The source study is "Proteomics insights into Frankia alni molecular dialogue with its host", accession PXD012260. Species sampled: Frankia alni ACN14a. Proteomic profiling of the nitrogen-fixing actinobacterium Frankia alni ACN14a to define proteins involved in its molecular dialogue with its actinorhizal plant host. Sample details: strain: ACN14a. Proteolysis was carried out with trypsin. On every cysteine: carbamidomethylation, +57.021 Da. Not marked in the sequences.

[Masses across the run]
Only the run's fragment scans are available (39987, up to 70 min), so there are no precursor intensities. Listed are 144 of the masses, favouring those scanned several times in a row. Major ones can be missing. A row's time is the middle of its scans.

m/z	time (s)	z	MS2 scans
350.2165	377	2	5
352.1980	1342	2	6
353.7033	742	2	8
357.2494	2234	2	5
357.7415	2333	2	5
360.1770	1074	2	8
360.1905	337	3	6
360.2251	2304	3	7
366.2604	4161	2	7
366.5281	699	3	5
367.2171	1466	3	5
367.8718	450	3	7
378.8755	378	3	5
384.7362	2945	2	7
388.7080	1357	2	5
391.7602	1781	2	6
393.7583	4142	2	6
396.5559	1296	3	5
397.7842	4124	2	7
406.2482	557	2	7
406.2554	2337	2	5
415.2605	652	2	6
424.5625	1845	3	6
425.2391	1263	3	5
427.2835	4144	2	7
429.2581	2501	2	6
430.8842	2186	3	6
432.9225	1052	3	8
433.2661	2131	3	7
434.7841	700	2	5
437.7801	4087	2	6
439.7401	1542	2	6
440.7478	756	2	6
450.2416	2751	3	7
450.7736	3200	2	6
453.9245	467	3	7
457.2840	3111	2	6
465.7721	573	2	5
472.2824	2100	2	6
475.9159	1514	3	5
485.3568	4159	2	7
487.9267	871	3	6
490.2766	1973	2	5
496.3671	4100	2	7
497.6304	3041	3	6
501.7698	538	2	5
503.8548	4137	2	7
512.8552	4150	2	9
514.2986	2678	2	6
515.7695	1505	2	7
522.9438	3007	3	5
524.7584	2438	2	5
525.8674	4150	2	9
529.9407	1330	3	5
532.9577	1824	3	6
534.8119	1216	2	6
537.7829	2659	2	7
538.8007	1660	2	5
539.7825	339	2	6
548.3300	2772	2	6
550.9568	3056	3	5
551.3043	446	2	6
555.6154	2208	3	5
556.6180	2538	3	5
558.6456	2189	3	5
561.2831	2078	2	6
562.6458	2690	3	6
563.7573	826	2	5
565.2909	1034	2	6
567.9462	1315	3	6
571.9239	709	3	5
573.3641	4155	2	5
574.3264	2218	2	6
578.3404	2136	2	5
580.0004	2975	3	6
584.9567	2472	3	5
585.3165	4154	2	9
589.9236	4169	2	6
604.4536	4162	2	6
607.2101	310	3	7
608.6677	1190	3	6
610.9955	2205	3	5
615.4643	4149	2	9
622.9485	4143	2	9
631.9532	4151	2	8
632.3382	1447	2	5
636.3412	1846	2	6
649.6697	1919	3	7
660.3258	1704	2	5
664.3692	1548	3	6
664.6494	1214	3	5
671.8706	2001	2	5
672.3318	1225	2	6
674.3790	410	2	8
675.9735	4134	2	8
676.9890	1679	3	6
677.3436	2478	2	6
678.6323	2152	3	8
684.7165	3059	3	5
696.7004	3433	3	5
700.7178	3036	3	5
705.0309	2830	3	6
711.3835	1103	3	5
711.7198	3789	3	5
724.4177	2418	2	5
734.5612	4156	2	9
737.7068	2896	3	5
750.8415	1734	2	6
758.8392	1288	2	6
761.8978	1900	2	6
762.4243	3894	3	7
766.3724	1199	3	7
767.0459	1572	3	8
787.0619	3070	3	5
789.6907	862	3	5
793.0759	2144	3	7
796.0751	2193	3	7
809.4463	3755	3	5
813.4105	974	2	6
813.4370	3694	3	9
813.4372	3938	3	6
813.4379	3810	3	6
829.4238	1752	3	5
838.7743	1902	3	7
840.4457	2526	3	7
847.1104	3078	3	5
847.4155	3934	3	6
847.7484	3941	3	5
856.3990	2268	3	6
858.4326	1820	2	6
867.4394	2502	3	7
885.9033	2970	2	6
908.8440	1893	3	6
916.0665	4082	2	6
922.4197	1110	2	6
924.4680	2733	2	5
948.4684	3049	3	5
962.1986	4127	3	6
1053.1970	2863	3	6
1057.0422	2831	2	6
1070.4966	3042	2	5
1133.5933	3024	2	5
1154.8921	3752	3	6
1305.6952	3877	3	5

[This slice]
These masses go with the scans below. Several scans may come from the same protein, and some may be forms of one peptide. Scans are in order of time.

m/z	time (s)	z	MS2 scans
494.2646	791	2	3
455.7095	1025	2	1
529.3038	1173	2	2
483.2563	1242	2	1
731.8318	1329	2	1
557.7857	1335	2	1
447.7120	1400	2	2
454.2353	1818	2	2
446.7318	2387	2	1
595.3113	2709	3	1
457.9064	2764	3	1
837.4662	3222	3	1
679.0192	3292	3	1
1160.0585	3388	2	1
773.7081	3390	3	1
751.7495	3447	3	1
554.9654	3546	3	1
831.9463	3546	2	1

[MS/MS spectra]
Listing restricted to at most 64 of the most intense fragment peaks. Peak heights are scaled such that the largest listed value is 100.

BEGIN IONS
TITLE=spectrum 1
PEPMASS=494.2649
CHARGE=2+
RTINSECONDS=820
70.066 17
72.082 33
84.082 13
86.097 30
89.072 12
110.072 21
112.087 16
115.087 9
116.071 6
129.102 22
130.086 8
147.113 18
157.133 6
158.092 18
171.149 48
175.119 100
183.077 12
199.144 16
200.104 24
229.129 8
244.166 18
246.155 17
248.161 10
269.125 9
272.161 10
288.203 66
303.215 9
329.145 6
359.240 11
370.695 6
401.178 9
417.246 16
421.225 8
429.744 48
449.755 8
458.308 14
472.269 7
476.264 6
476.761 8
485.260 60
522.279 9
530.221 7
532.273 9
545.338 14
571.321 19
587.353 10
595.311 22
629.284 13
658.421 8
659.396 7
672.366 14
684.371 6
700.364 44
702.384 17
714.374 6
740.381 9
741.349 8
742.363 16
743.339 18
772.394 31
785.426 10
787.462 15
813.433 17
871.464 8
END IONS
Interpretation: ERDEVLAR
Est. probability: 99%
From: Positive regulator of sigma-B (FRAAL1275, Q0RR85)
Assignments:
- 175.119: y1
- 246.155: y2
- 359.240: y3
- 458.308: y4
- 587.353: y5
- 702.384: y6
- 429.744: y7²⁺
- 401.178: b3
- 530.221: b4
- 629.284: b5
- 742.363: b6
- 158.092: y1-NH3
- 229.129: y2-NH3
- 684.371: y6-H2O
- 421.225: y7-NH3²⁺
- 269.125: b2-NH3
- 714.374: a6
- 485.260: prec-H2O²⁺
- 72.082: imm. V
- 86.097: imm. L/I
- 112.087: imm. R-NH3
Apparently also in the isolation window: AQEILEKR, charge 2, m/z 493.78; its peaks: b2 200.104, y2 303.215, b3 329.145, y4 545.338, y5 658.421, y6 787.462

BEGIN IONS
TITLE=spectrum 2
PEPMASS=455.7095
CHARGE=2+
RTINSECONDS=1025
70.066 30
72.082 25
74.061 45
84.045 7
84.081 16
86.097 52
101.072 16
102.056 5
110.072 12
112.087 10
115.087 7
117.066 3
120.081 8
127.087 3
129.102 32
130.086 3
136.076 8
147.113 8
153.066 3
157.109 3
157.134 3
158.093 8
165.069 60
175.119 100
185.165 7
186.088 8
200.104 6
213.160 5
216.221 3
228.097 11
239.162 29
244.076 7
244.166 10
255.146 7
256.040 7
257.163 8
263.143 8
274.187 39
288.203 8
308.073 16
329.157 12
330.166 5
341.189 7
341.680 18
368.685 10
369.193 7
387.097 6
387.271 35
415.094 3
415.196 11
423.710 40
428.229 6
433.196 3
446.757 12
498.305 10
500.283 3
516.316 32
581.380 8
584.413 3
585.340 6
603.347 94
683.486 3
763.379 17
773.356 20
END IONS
Interpretation: M(ox)CSELVR
Est. probability: 99%
From: Methyltransferase (Methylase) putative signal peptide (FRAAL5975, Q0RD73)
Assignments:
- 175.119: y1
- 274.187: y2
- 387.271: y3
- 516.316: y4
- 603.347: y5
- 763.379: y6
- 308.073: b2
- 157.109: y1-H2O
- 158.093: y1-NH3
- 257.163: y2-NH3
- 498.305: y4-H2O
- 585.340: y5-H2O
- 244.076: b2-CH4SO
- 423.710: prec-CH4SO²⁺
- 185.165: LV-CO internal
- 213.160: LV internal
- 330.166: SEL internal
- 72.082: imm. V
- 84.045: imm. E-H2O
- 86.097: imm. L/I
- 102.056: imm. E
- 112.087: imm. R-NH3

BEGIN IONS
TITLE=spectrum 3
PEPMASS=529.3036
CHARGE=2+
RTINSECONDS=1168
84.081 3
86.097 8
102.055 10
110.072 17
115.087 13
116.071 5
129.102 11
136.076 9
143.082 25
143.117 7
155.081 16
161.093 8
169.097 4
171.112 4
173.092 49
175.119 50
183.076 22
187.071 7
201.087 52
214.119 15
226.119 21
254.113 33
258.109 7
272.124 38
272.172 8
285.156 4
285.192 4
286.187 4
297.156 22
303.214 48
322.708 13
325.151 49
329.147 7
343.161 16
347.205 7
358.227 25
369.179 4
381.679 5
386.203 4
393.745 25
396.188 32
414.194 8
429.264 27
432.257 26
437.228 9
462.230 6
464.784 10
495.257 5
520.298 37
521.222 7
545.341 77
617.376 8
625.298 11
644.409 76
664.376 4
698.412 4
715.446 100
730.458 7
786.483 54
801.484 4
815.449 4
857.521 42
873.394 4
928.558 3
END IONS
Interpretation: EAAAAVLEKR
Est. probability: 99%
From: Positive regulator of sigma-B (FRAAL1275, Q0RR85)
Assignments:
- 175.119: y1
- 303.214: y2
- 432.257: y3
- 545.341: y4
- 644.409: y5
- 322.708: y5²⁺
- 715.446: y6
- 358.227: y6²⁺
- 786.483: y7
- 393.745: y7²⁺
- 857.521: y8
- 429.264: y8²⁺
- 928.558: y9
- 464.784: y9²⁺
- 201.087: b2
- 272.124: b3
- 343.161: b4
- 414.194: b5
- 286.187: y2-NH3
- 183.076: b2-H2O
- 254.113: b3-H2O
- 325.151: b4-H2O
- 396.188: b5-H2O
- 495.257: b6-H2O
- 102.055: a1
- 173.092: a2
- 386.203: a5
- 520.298: prec-H2O²⁺
- 115.087: AA-CO internal
- 143.082: AA internal
- 143.117: AV-CO internal
- 171.112: AV internal
- 214.119: AAA internal
- 285.156: AAAA internal
- 84.081: imm. K-NH3
- 86.097: imm. L/I

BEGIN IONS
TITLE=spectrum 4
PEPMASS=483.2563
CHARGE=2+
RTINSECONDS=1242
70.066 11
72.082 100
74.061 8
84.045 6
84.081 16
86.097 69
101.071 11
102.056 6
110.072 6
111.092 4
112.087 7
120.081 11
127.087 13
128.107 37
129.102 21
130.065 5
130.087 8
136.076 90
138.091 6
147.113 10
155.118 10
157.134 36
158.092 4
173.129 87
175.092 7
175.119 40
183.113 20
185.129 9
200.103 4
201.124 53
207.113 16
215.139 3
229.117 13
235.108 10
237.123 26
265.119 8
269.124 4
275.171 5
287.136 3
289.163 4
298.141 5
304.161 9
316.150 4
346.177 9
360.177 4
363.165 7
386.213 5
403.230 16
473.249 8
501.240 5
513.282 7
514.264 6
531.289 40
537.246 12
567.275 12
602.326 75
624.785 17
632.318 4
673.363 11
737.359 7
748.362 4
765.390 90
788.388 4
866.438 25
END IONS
Interpretation: VTYAQVER
Est. probability: 99%
From: Ribosome maturation factor RimP (rimP, Q0RDS1)
Assignments:
- 175.119: y1
- 304.161: y2
- 403.230: y3
- 531.289: y4
- 602.326: y5
- 765.390: y6
- 866.438: y7
- 201.124: b2
- 158.092: y1-NH3
- 287.136: y2-NH3
- 513.282: y4-H2O
- 514.264: y4-NH3
- 748.362: y6-NH3
- 183.113: b2-H2O
- 346.177: b3-H2O
- 173.129: a2
- 200.103: AQ internal
- 207.113: YA-CO internal
- 229.117: VE internal
- 235.108: YA internal
- 237.123: TY-CO internal
- 265.119: TY internal
- 363.165: YAQ internal
- 72.082: imm. V
- 74.061: imm. T
- 84.045: imm. E-H2O
- 101.071: imm. Q
- 102.056: imm. E
- 112.087: imm. R-NH3
- 136.076: imm. Y

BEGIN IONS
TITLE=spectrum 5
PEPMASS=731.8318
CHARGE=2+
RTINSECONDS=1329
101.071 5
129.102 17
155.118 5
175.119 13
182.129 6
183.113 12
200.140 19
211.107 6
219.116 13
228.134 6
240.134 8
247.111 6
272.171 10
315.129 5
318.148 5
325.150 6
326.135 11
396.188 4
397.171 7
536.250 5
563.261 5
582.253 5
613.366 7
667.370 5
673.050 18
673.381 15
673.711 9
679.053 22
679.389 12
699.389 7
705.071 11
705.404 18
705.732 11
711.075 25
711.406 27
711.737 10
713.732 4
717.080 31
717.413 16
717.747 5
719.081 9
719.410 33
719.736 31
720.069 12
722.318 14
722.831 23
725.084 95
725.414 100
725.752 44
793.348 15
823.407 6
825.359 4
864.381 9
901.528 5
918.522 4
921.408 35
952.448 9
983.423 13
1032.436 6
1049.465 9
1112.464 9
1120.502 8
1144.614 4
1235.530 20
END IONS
Interpretation: QVDAQGAAGEEMTR
Est. probability: 99%
From: Ribosome maturation factor RimP (rimP, Q0RDS1)
Assignments:
- 175.119: y1
- 536.250: y4
- 722.318: y6
- 793.348: y7
- 397.171: y7²⁺
- 864.381: y8
- 921.408: y9
- 1049.465: y10
- 1120.502: y11
- 1235.530: y12
- 228.134: b2
- 1032.436: y10-NH3
- 211.107: b2-NH3
- 325.150: b3-H2O
- 326.135: b3-NH3
- 396.188: b4-H2O
- 582.253: b6-NH3
- 101.071: a1
- 200.140: a2
- 722.831: prec-H2O²⁺
- 315.129: DAQ internal

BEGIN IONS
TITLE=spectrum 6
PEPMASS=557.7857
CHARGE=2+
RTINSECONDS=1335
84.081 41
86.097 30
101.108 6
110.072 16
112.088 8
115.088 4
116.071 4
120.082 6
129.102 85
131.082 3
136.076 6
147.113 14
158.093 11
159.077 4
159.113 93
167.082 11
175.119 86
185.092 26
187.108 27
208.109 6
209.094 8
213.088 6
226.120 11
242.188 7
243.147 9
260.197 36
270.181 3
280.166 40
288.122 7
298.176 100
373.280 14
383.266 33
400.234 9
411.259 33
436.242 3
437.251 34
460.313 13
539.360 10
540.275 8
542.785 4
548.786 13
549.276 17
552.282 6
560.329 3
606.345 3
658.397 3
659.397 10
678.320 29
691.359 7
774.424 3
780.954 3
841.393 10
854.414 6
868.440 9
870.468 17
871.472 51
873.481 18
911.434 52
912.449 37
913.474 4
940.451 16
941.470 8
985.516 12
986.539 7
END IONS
Interpretation: SVGYRDYVR
Est. probability: 99%
From: Positive regulator of sigma-B (FRAAL1275, Q0RR85)
Assignments:
- 175.119: y1
- 437.251: y3
- 552.282: y4
- 187.108: b2
- 678.320: b6
- 841.393: b7
- 940.451: b8
- 158.093: y1-NH3
- 691.359: y5-NH3
- 854.414: y6-NH3
- 911.434: y7-NH3
- 226.120: b3-H2O
- 159.113: a2
- 548.786: prec-H2O²⁺
- 549.276: prec-NH3²⁺
- 112.088: imm. R-NH3
- 136.076: imm. Y

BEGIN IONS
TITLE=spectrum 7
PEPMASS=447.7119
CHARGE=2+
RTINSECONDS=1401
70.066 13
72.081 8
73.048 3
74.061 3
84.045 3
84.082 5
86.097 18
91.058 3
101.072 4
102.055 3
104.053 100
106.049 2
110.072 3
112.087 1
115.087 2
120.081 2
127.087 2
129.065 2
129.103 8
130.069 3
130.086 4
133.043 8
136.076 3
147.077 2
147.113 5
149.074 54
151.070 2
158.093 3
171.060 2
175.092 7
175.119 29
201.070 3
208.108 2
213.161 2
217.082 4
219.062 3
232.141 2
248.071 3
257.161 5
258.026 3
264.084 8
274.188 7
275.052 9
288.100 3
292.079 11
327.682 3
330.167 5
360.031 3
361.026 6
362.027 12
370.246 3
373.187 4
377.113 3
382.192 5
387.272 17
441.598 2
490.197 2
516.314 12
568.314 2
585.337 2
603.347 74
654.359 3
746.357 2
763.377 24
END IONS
Against scan 2, the neutral mass is about 16.00 Da lighter. Recurring here: scan 2's y1, y2, y3, y4, y5 and y6. Shifted by that mass: that scan's b2 to 292.079.
Interpretation: MCSELVR
Est. probability: 99%
From: Methyltransferase (Methylase) putative signal peptide (FRAAL5975, Q0RD73)
Assignments:
- 175.119: y1
- 274.188: y2
- 387.272: y3
- 516.314: y4
- 603.347: y5
- 763.377: y6
- 382.192: y6²⁺
- 292.079: b2
- 158.093: y1-NH3
- 257.161: y2-NH3
- 370.246: y3-NH3
- 585.337: y5-H2O
- 746.357: y6-NH3
- 373.187: y6-H2O²⁺
- 264.084: a2
- 213.161: LV internal
- 217.082: SE internal
- 248.071: CS internal
- 330.167: SEL internal
- 377.113: CSE internal
- 490.197: CSEL internal
- 72.081: imm. V
- 84.045: imm. E-H2O
- 86.097: imm. L/I
- 102.055: imm. E
- 104.053: imm. M
- 112.087: imm. R-NH3
- 133.043: imm. C(cam)

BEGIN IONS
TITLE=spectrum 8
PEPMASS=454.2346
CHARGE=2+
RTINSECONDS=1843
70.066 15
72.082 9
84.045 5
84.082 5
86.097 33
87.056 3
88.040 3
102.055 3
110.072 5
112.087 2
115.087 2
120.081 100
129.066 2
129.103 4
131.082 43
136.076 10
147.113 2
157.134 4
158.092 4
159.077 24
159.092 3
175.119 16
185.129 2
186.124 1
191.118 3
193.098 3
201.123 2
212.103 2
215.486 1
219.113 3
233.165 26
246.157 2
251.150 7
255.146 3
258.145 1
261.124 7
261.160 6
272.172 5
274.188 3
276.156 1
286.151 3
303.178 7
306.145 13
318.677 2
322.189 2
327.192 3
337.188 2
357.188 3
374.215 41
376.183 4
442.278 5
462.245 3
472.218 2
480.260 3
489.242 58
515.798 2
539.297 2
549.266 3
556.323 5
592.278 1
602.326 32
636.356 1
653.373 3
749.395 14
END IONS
Interpretation: SAFLDAGAR
Est. probability: 99%
From: Methyltransferase (Methylase) putative signal peptide (FRAAL5975, Q0RD73)
Assignments:
- 175.119: y1
- 246.157: y2
- 303.178: y3
- 374.215: y4
- 489.242: y5
- 602.326: y6
- 749.395: y7
- 159.077: b2
- 306.145: b3
- 158.092: y1-NH3
- 286.151: y3-NH3
- 357.188: y4-NH3
- 472.218: y5-NH3
- 131.082: a2
- 129.066: AG internal
- 191.118: AF-CO internal
- 219.113: AF internal
- 233.165: FL-CO internal
- 261.160: FL internal
- 86.097: imm. L/I
- 88.040: imm. D
- 112.087: imm. R-NH3
- 120.081: imm. F

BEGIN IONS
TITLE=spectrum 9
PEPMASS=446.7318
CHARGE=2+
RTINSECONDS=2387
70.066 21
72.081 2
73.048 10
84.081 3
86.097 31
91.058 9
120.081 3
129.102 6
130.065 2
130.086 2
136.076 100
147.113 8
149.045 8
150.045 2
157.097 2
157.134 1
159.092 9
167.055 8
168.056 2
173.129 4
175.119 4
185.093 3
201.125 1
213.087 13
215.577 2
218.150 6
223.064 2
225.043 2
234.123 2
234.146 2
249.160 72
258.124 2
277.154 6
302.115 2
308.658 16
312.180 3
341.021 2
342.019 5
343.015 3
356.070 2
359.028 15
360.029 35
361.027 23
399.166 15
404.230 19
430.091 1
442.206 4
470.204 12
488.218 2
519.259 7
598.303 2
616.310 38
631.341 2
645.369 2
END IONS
Interpretation: YLPDWAK
Est. probability: 99%
From: Methyltransferase (Methylase) putative signal peptide (FRAAL5975, Q0RD73)
Assignments:
- 147.113: y1
- 218.150: y2
- 404.230: y3
- 519.259: y4
- 616.310: y5
- 308.658: y5²⁺
- 277.154: b2
- 129.102: y1-H2O
- 130.086: y1-NH3
- 201.125: y2-NH3
- 598.303: y5-H2O
- 249.160: a2
- 185.093: PD-CO internal
- 213.087: PD internal
- 258.124: WA internal
- 302.115: DW internal
- 399.166: PDW internal
- 470.204: PDWA internal
- 70.066: imm. P
- 84.081: imm. K-NH3
- 86.097: imm. L/I
- 136.076: imm. Y
- 159.092: imm. W

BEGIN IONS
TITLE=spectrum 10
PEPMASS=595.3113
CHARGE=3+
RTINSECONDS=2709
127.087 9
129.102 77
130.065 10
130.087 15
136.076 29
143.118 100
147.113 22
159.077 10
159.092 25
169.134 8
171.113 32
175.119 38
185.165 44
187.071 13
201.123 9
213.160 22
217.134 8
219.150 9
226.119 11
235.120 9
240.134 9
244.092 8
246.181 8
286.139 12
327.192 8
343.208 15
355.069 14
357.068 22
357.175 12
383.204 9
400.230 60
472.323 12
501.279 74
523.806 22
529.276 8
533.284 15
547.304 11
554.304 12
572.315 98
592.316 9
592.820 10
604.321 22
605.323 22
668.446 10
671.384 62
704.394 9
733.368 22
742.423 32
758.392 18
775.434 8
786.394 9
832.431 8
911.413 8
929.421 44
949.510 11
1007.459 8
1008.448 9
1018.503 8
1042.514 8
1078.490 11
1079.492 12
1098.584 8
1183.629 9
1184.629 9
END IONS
Interpretation: VLSADEAGADLAVATGPAR
Est. probability: 99%
From: Ribosome maturation factor RimP (rimP, Q0RDS1)
Assignments:
- 175.119: y1
- 343.208: y3
- 400.230: y4
- 501.279: y5
- 572.315: y6
- 671.384: y7
- 742.423: y8
- 1098.584: y12
- 786.394: y17²⁺
- 213.160: b2
- 929.421: b10
- 1042.514: b11
- 383.204: y4-NH3
- 554.304: y6-H2O
- 327.192: y7-H2O²⁺
- 911.413: b10-H2O
- 185.165: a2
- 143.118: AV-CO internal
- 159.077: SA internal
- 171.113: AV internal
- 187.071: AD internal
- 201.123: LS internal
- 226.119: GPA internal
- 244.092: GAD internal
- 357.175: GADL internal

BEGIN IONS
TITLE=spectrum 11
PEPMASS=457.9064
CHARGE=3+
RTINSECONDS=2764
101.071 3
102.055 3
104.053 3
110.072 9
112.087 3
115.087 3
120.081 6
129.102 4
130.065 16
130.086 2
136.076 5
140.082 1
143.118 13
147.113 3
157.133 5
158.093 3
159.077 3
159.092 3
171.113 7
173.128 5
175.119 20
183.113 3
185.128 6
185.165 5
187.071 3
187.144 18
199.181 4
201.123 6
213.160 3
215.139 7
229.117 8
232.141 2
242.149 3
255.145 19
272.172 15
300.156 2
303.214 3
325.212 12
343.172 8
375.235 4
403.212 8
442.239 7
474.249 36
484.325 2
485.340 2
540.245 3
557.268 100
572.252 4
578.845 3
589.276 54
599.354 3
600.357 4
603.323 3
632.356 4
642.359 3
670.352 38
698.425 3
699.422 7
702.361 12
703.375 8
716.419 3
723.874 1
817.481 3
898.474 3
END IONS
Interpretation: RADVDILDAMPR
Est. probability: 99%
From: Methyltransferase (Methylase) putative signal peptide (FRAAL5975, Q0RD73)
Assignments:
- 175.119: y1
- 272.172: y2
- 403.212: y3
- 474.249: y4
- 589.276: y5
- 702.361: y6
- 343.172: b3
- 442.239: b4
- 557.268: b5
- 670.352: b6
- 158.093: y1-NH3
- 255.145: y2-NH3
- 229.117: y4-NH3²⁺
- 572.252: y5-NH3
- 540.245: b5-NH3
- 642.359: a6
- 159.077: AD-CO internal
- 187.071: AD internal
- 300.156: LDA internal
- 104.053: imm. M
- 112.087: imm. R-NH3

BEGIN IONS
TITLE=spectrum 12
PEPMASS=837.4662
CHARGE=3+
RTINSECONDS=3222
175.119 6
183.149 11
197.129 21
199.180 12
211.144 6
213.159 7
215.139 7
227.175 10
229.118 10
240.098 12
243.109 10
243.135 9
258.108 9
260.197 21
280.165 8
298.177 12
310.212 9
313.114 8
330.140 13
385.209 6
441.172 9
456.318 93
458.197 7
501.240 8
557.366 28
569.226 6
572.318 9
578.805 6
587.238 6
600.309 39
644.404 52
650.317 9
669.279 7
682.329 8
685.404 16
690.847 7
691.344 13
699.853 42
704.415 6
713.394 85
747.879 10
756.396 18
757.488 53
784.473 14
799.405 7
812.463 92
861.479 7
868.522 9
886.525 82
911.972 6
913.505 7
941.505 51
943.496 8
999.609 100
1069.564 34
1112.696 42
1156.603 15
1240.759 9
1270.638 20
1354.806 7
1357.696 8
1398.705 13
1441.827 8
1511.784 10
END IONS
Interpretation: TRDQVIVEQSNQLLELSTPVIK
Est. probability: 99%
From: Positive regulator of sigma-B (FRAAL1275, Q0RR85)
Assignments:
- 260.197: y2
- 456.318: y4
- 557.366: y5
- 644.404: y6
- 757.488: y7
- 886.525: y8
- 999.609: y9
- 1112.696: y10
- 1240.759: y11
- 1354.806: y12
- 1441.827: y13
- 501.240: b4
- 600.309: b5
- 713.394: b6
- 812.463: b7
- 941.505: b8
- 1069.564: b9
- 1156.603: b10
- 578.805: b10²⁺
- 1270.638: b11
- 1398.705: b12
- 699.853: b12²⁺
- 1511.784: b13
- 756.396: b13²⁺
- 868.522: y8-H2O
- 690.847: b12-H2O²⁺
- 691.344: b12-NH3²⁺
- 747.879: b13-NH3²⁺
- 572.318: a5
- 685.404: a6
- 784.473: a7
- 913.505: a8
- 197.129: PV internal
- 199.180: LL-CO internal
- 213.159: VI internal
- 215.139: LE-CO internal
- 227.175: LL internal
- 229.118: VE internal
- 240.098: EQ-H2O internal
- 243.109: NQ internal
- 243.135: LE internal
- 258.108: EQ internal
- 280.165: TPV-H2O internal
- 298.177: TPV internal
- 310.212: PVI internal
- 330.140: QSN internal
- 385.209: STPV internal
- 458.197: QSNQ internal

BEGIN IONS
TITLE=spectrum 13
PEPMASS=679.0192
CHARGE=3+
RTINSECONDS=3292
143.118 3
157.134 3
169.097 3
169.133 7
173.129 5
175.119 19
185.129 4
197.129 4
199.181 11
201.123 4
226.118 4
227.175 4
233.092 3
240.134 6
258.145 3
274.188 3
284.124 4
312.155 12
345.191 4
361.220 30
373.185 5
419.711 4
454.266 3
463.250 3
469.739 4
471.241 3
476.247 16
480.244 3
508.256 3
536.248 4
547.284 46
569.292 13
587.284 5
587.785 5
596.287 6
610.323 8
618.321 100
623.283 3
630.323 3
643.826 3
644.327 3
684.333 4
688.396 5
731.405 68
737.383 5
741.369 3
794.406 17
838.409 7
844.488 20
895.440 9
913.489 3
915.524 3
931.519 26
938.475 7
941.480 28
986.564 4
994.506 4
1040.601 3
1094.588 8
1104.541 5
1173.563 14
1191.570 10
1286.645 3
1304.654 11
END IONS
Interpretation: KEPVDPAGFYSLIAADSVR
Est. probability: 99%
From: Methyltransferase (Methylase) putative signal peptide (FRAAL5975, Q0RD73)
Assignments:
- 175.119: y1
- 274.188: y2
- 361.220: y3
- 476.247: y4
- 547.284: y5
- 618.321: y6
- 731.405: y7
- 844.488: y8
- 931.519: y9
- 1094.588: y10
- 258.145: b2
- 454.266: b4
- 569.292: b5
- 737.383: b7
- 794.406: b8
- 941.480: b9
- 471.241: b9²⁺
- 1104.541: b10
- 1191.570: b11
- 596.287: b11²⁺
- 1304.654: b12
- 240.134: b2-H2O
- 169.097: b3-H2O²⁺
- 1173.563: b11-H2O
- 587.284: b11-H2O²⁺
- 1286.645: b12-H2O
- 643.826: b12-H2O²⁺
- 157.134: IA-CO internal
- 169.133: PV-CO internal
- 173.129: SL-CO internal
- 185.129: IA internal
- 197.129: PV internal
- 201.123: SL internal
- 226.118: PAG internal
- 284.124: DPA internal
- 312.155: PVD internal
- 373.185: PAGF internal
- 480.244: PVDPA internal
- 536.248: PAGFY internal
- 623.283: PAGFYS internal
- 587.785: b11-H2O²⁺ iso1
- 644.327: b12-H2O²⁺ iso1
Apparently also in the isolation window: LIDDSKVVAVVGPMFSGATK, charge 3, m/z 678.70; its peaks: b2 227.175, y5 463.250, y6 610.323, y8 838.409, y9 895.440, y10 994.506, b10 1040.601

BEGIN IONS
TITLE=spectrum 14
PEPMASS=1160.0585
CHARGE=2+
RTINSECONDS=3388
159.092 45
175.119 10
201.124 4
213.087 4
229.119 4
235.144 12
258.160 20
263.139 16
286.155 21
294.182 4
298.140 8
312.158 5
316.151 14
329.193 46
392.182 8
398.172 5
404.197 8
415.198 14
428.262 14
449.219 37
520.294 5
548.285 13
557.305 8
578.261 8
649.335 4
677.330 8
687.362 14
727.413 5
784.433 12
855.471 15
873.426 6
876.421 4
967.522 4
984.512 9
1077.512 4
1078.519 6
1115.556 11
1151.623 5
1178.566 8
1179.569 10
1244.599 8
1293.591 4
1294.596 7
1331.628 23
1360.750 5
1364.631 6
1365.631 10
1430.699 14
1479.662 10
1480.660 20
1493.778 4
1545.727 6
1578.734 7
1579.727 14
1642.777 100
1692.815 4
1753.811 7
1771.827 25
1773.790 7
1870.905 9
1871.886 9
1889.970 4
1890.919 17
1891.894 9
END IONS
Interpretation: YVWVEPDVSEMEAGGIEVPGR
Est. probability: 90%
From: Methyltransferase (Methylase) putative signal peptide (FRAAL5975, Q0RD73)
Assignments:
- 175.119: y1
- 329.193: y3
- 428.262: y4
- 557.305: y5
- 727.413: y7
- 784.433: y8
- 855.471: y9
- 984.512: y10
- 1115.556: y11
- 1244.599: y12
- 1331.628: y13
- 1430.699: y14
- 1545.727: y15
- 1642.777: y16
- 1771.827: y17
- 1078.519: y20²⁺
- 263.139: b2
- 449.219: b3
- 548.285: b4
- 677.330: b5
- 1753.811: y17-H2O
- 235.144: a2
- 520.294: a4
- 649.335: a5
- 201.124: VE-CO internal
- 213.087: PD internal
- 229.119: VE internal
- 258.160: VW-CO internal
- 286.155: VW internal
- 298.140: VSE-H2O internal
- 312.158: PDV internal
- 316.151: VSE internal
- 415.198: WVE internal
- 159.092: imm. W

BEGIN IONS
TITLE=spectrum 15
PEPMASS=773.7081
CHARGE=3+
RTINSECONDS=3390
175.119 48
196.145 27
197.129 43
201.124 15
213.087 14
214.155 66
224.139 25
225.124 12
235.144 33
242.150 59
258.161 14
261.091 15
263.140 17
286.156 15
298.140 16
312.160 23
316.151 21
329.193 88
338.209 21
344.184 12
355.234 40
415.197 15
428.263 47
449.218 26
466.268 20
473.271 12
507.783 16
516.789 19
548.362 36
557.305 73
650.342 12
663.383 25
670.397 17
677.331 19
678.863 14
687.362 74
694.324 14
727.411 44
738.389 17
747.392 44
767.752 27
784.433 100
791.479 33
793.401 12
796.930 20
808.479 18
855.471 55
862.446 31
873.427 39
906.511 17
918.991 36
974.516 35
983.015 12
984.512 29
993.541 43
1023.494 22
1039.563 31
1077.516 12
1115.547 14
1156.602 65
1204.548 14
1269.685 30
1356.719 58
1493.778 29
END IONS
The same neutral mass as scan 14, in a different charge state and at about the same time. The peaks in common include that scan's y3, y4, y5, y7, y8, y9, y10 and y11.
Interpretation: YVWVEPDVSEMEAGGIEVPGR
Est. probability: 90%
From: Methyltransferase (Methylase) putative signal peptide (FRAAL5975, Q0RD73)
Assignments:
- 175.119: y1
- 329.193: y3
- 428.263: y4
- 557.305: y5
- 727.411: y7
- 784.433: y8
- 855.471: y9
- 984.512: y10
- 1115.547: y11
- 263.140: b2
- 449.218: b3
- 677.331: b5
- 1204.548: b10
- 235.144: a2
- 298.140: VSE-H2O internal
- 316.151: VSE internal
- 415.197: WVE internal
Apparently also in the isolation window: QLLQLMVHSIYSDKDIFLR, charge 3, m/z 773.76; its peaks: b2 242.150, b3 355.234, y5 663.383, y6 791.479, y7 906.511, y8 993.541, y9 1156.602, y10 1269.685, y11 1356.719, y12 1493.778

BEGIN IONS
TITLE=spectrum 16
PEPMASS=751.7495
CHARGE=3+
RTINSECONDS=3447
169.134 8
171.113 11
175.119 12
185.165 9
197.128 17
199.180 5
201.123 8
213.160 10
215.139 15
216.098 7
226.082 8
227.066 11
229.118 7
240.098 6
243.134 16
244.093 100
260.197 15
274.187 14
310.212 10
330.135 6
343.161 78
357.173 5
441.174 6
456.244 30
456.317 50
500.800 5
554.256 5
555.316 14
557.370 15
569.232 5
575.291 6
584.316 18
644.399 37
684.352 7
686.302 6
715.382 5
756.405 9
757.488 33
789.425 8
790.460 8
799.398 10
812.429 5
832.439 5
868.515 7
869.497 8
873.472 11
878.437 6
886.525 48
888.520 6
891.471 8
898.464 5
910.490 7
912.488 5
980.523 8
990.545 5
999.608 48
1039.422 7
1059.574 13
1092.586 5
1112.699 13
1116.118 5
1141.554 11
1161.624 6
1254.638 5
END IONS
Against scan 12, the neutral mass is about 257.15 Da lighter. The peaks in common include that scan's y2, y4, y5, y6, y7, y8, y9 and y10. Moved by the same mass: scan 12's b4 to 244.093 (b2 here), b5 to 343.161 (b3 here), b6 to 456.244 (b4 here), b7 to 555.316 (b5 here), b8 to 684.352 (b6 here).
Interpretation: DQVIVEQSNQLLELSTPVIK
Est. probability: 99%
From: Positive regulator of sigma-B (FRAAL1275, Q0RR85)
Assignments:
- 260.197: y2
- 456.317: y4
- 557.370: y5
- 644.399: y6
- 757.488: y7
- 886.525: y8
- 999.608: y9
- 1112.699: y10
- 244.093: b2
- 343.161: b3
- 456.244: b4
- 555.316: b5
- 684.352: b6
- 812.429: b7
- 1141.554: b10
- 1254.638: b11
- 868.515: y8-H2O
- 869.497: y8-NH3
- 226.082: b2-H2O
- 227.066: b2-NH3
- 216.098: a2
- 169.134: PV-CO internal
- 185.165: VI-CO internal
- 197.128: PV internal
- 201.123: LS internal
- 213.160: VI internal
- 215.139: LE-CO internal
- 229.118: VE internal
- 243.134: LE internal
- 310.212: PVI internal

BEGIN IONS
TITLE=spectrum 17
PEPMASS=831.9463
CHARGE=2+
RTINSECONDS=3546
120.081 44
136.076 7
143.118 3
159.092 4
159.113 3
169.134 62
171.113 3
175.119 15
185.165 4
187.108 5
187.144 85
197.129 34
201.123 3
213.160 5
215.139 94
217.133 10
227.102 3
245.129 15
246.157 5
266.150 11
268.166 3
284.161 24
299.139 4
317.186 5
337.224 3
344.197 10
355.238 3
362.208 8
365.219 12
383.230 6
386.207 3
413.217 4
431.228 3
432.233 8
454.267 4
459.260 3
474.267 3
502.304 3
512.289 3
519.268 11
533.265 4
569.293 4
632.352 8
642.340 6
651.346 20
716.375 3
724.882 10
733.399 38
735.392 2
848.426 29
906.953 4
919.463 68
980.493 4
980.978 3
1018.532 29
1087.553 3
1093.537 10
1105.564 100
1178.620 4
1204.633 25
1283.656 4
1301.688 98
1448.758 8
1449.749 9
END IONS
Interpretation: TLFPVSVADTLSWAR
Est. probability: 99%
From: Methyltransferase (Methylase) putative signal peptide (FRAAL5975, Q0RD73)
Assignments:
- 175.119: y1
- 246.157: y2
- 432.233: y3
- 519.268: y4
- 632.352: y5
- 733.399: y6
- 848.426: y7
- 919.463: y8
- 1018.532: y9
- 1105.564: y10
- 1204.633: y11
- 1301.688: y12
- 651.346: y12²⁺
- 1448.758: y13
- 724.882: y13²⁺
- 215.139: b2
- 362.208: b3
- 459.260: b4
- 716.375: y6-NH3
- 1087.553: y10-H2O
- 642.340: y12-H2O²⁺
- 197.129: b2-H2O
- 344.197: b3-H2O
- 187.144: a2
- 143.118: VA-CO internal
- 159.113: VS-CO internal
- 171.113: VA internal
- 187.108: VS internal
- 201.123: LS internal
- 217.133: FP-CO internal
- 245.129: FP internal
- 266.150: PVS-H2O internal
- 284.161: PVS internal
- 383.230: PVSV internal
- 431.228: FPVS internal
- 454.267: PVSVA internal
- 569.293: PVSVAD internal
- 120.081: imm. F
- 159.092: imm. W
- 1449.749: y13 iso1

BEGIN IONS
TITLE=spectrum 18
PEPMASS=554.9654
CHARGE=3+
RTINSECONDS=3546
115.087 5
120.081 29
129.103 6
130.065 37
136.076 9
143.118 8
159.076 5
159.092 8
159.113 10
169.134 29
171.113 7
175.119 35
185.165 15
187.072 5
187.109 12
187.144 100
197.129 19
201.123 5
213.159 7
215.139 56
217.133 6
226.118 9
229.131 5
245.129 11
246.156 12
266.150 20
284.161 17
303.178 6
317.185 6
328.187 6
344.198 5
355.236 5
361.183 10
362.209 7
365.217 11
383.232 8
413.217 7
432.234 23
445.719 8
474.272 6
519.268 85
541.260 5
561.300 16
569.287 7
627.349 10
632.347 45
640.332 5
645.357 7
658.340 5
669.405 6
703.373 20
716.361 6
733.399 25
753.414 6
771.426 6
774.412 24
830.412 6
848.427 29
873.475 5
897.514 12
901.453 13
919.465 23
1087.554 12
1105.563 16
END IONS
The same neutral mass as scan 17, at another charge and at about the same time. The peaks in common include scan 17's y2, y3, y4, y5, y6, y7, y8 and y10.
Interpretation: TLFPVSVADTLSWAR
Est. probability: 99%
From: Methyltransferase (Methylase) putative signal peptide (FRAAL5975, Q0RD73)
Assignments:
- 175.119: y1
- 246.156: y2
- 432.234: y3
- 519.268: y4
- 632.347: y5
- 733.399: y6
- 848.427: y7
- 919.465: y8
- 1105.563: y10
- 215.139: b2
- 362.209: b3
- 645.357: b6
- 229.131: y2-NH3
- 830.412: y7-H2O
- 901.453: y8-H2O
- 1087.554: y10-H2O
- 197.129: b2-H2O
- 344.198: b3-H2O
- 627.349: b6-H2O
- 187.144: a2
- 143.118: VA-CO internal
- 159.076: AD-CO internal
- 159.113: VS-CO internal
- 171.113: VA internal
- 187.072: AD internal
- 187.109: VS internal
- 201.123: LS internal
- 217.133: FP-CO internal
- 245.129: FP internal
- 266.150: PVS-H2O internal
- 284.161: PVS internal
- 383.232: PVSV internal
- 120.081: imm. F
- 159.092: imm. W

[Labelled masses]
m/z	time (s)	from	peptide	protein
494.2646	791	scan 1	ERDEVLAR	Positive regulator of sigma-B (Q0RR85)
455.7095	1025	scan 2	M(ox)CSELVR	Methyltransferase (Methylase) putative signal peptide (Q0RD73)
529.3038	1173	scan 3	EAAAAVLEKR	Positive regulator of sigma-B (Q0RR85)
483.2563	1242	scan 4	VTYAQVER	rimP
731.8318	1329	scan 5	QVDAQGAAGEEMTR	rimP
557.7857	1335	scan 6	SVGYRDYVR	Positive regulator of sigma-B (Q0RR85)
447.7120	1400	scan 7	MCSELVR	Methyltransferase (Methylase) putative signal peptide (Q0RD73)
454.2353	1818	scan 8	SAFLDAGAR	Methyltransferase (Methylase) putative signal peptide (Q0RD73)
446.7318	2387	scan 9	YLPDWAK	Methyltransferase (Methylase) putative signal peptide (Q0RD73)
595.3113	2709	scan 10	VLSADEAGADLAVATGPAR	rimP
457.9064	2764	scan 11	RADVDILDAMPR	Methyltransferase (Methylase) putative signal peptide (Q0RD73)
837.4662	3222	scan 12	TRDQVIVEQSNQLLELSTPVIK	Positive regulator of sigma-B (Q0RR85)
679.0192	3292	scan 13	KEPVDPAGFYSLIAADSVR	Methyltransferase (Methylase) putative signal peptide (Q0RD73)
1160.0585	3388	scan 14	YVWVEPDVSEMEAGGIEVPGR	Methyltransferase (Methylase) putative signal peptide (Q0RD73)
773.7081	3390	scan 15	YVWVEPDVSEMEAGGIEVPGR	Methyltransferase (Methylase) putative signal peptide (Q0RD73)
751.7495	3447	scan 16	DQVIVEQSNQLLELSTPVIK	Positive regulator of sigma-B (Q0RR85)
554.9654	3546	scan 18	TLFPVSVADTLSWAR	Methyltransferase (Methylase) putative signal peptide (Q0RD73)
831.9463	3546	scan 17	TLFPVSVADTLSWAR	Methyltransferase (Methylase) putative signal peptide (Q0RD73)

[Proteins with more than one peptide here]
- Scans 1, 3, 6, 12 and 16: 5 peptides of Positive regulator of sigma-B (FRAAL1275, Q0RR85). These scans cover residues 18-25, 103-121 and 140-161 of its 285 residues.
- Scans 2, 7, 8, 9, 11, 13, 14, 15, 17 and 18: 7 peptides of Methyltransferase (Methylase) putative signal peptide (FRAAL5975, Q0RD73). These scans cover residues 23-41, 66-95, 128-134, 188-202 and 204-222 of its 245 residues.
- Scans 4, 5 and 10: 3 peptides of Ribosome maturation factor RimP (rimP, Q0RDS1). These scans cover residues 79-97, 109-116 and 184-197 of its 197 residues.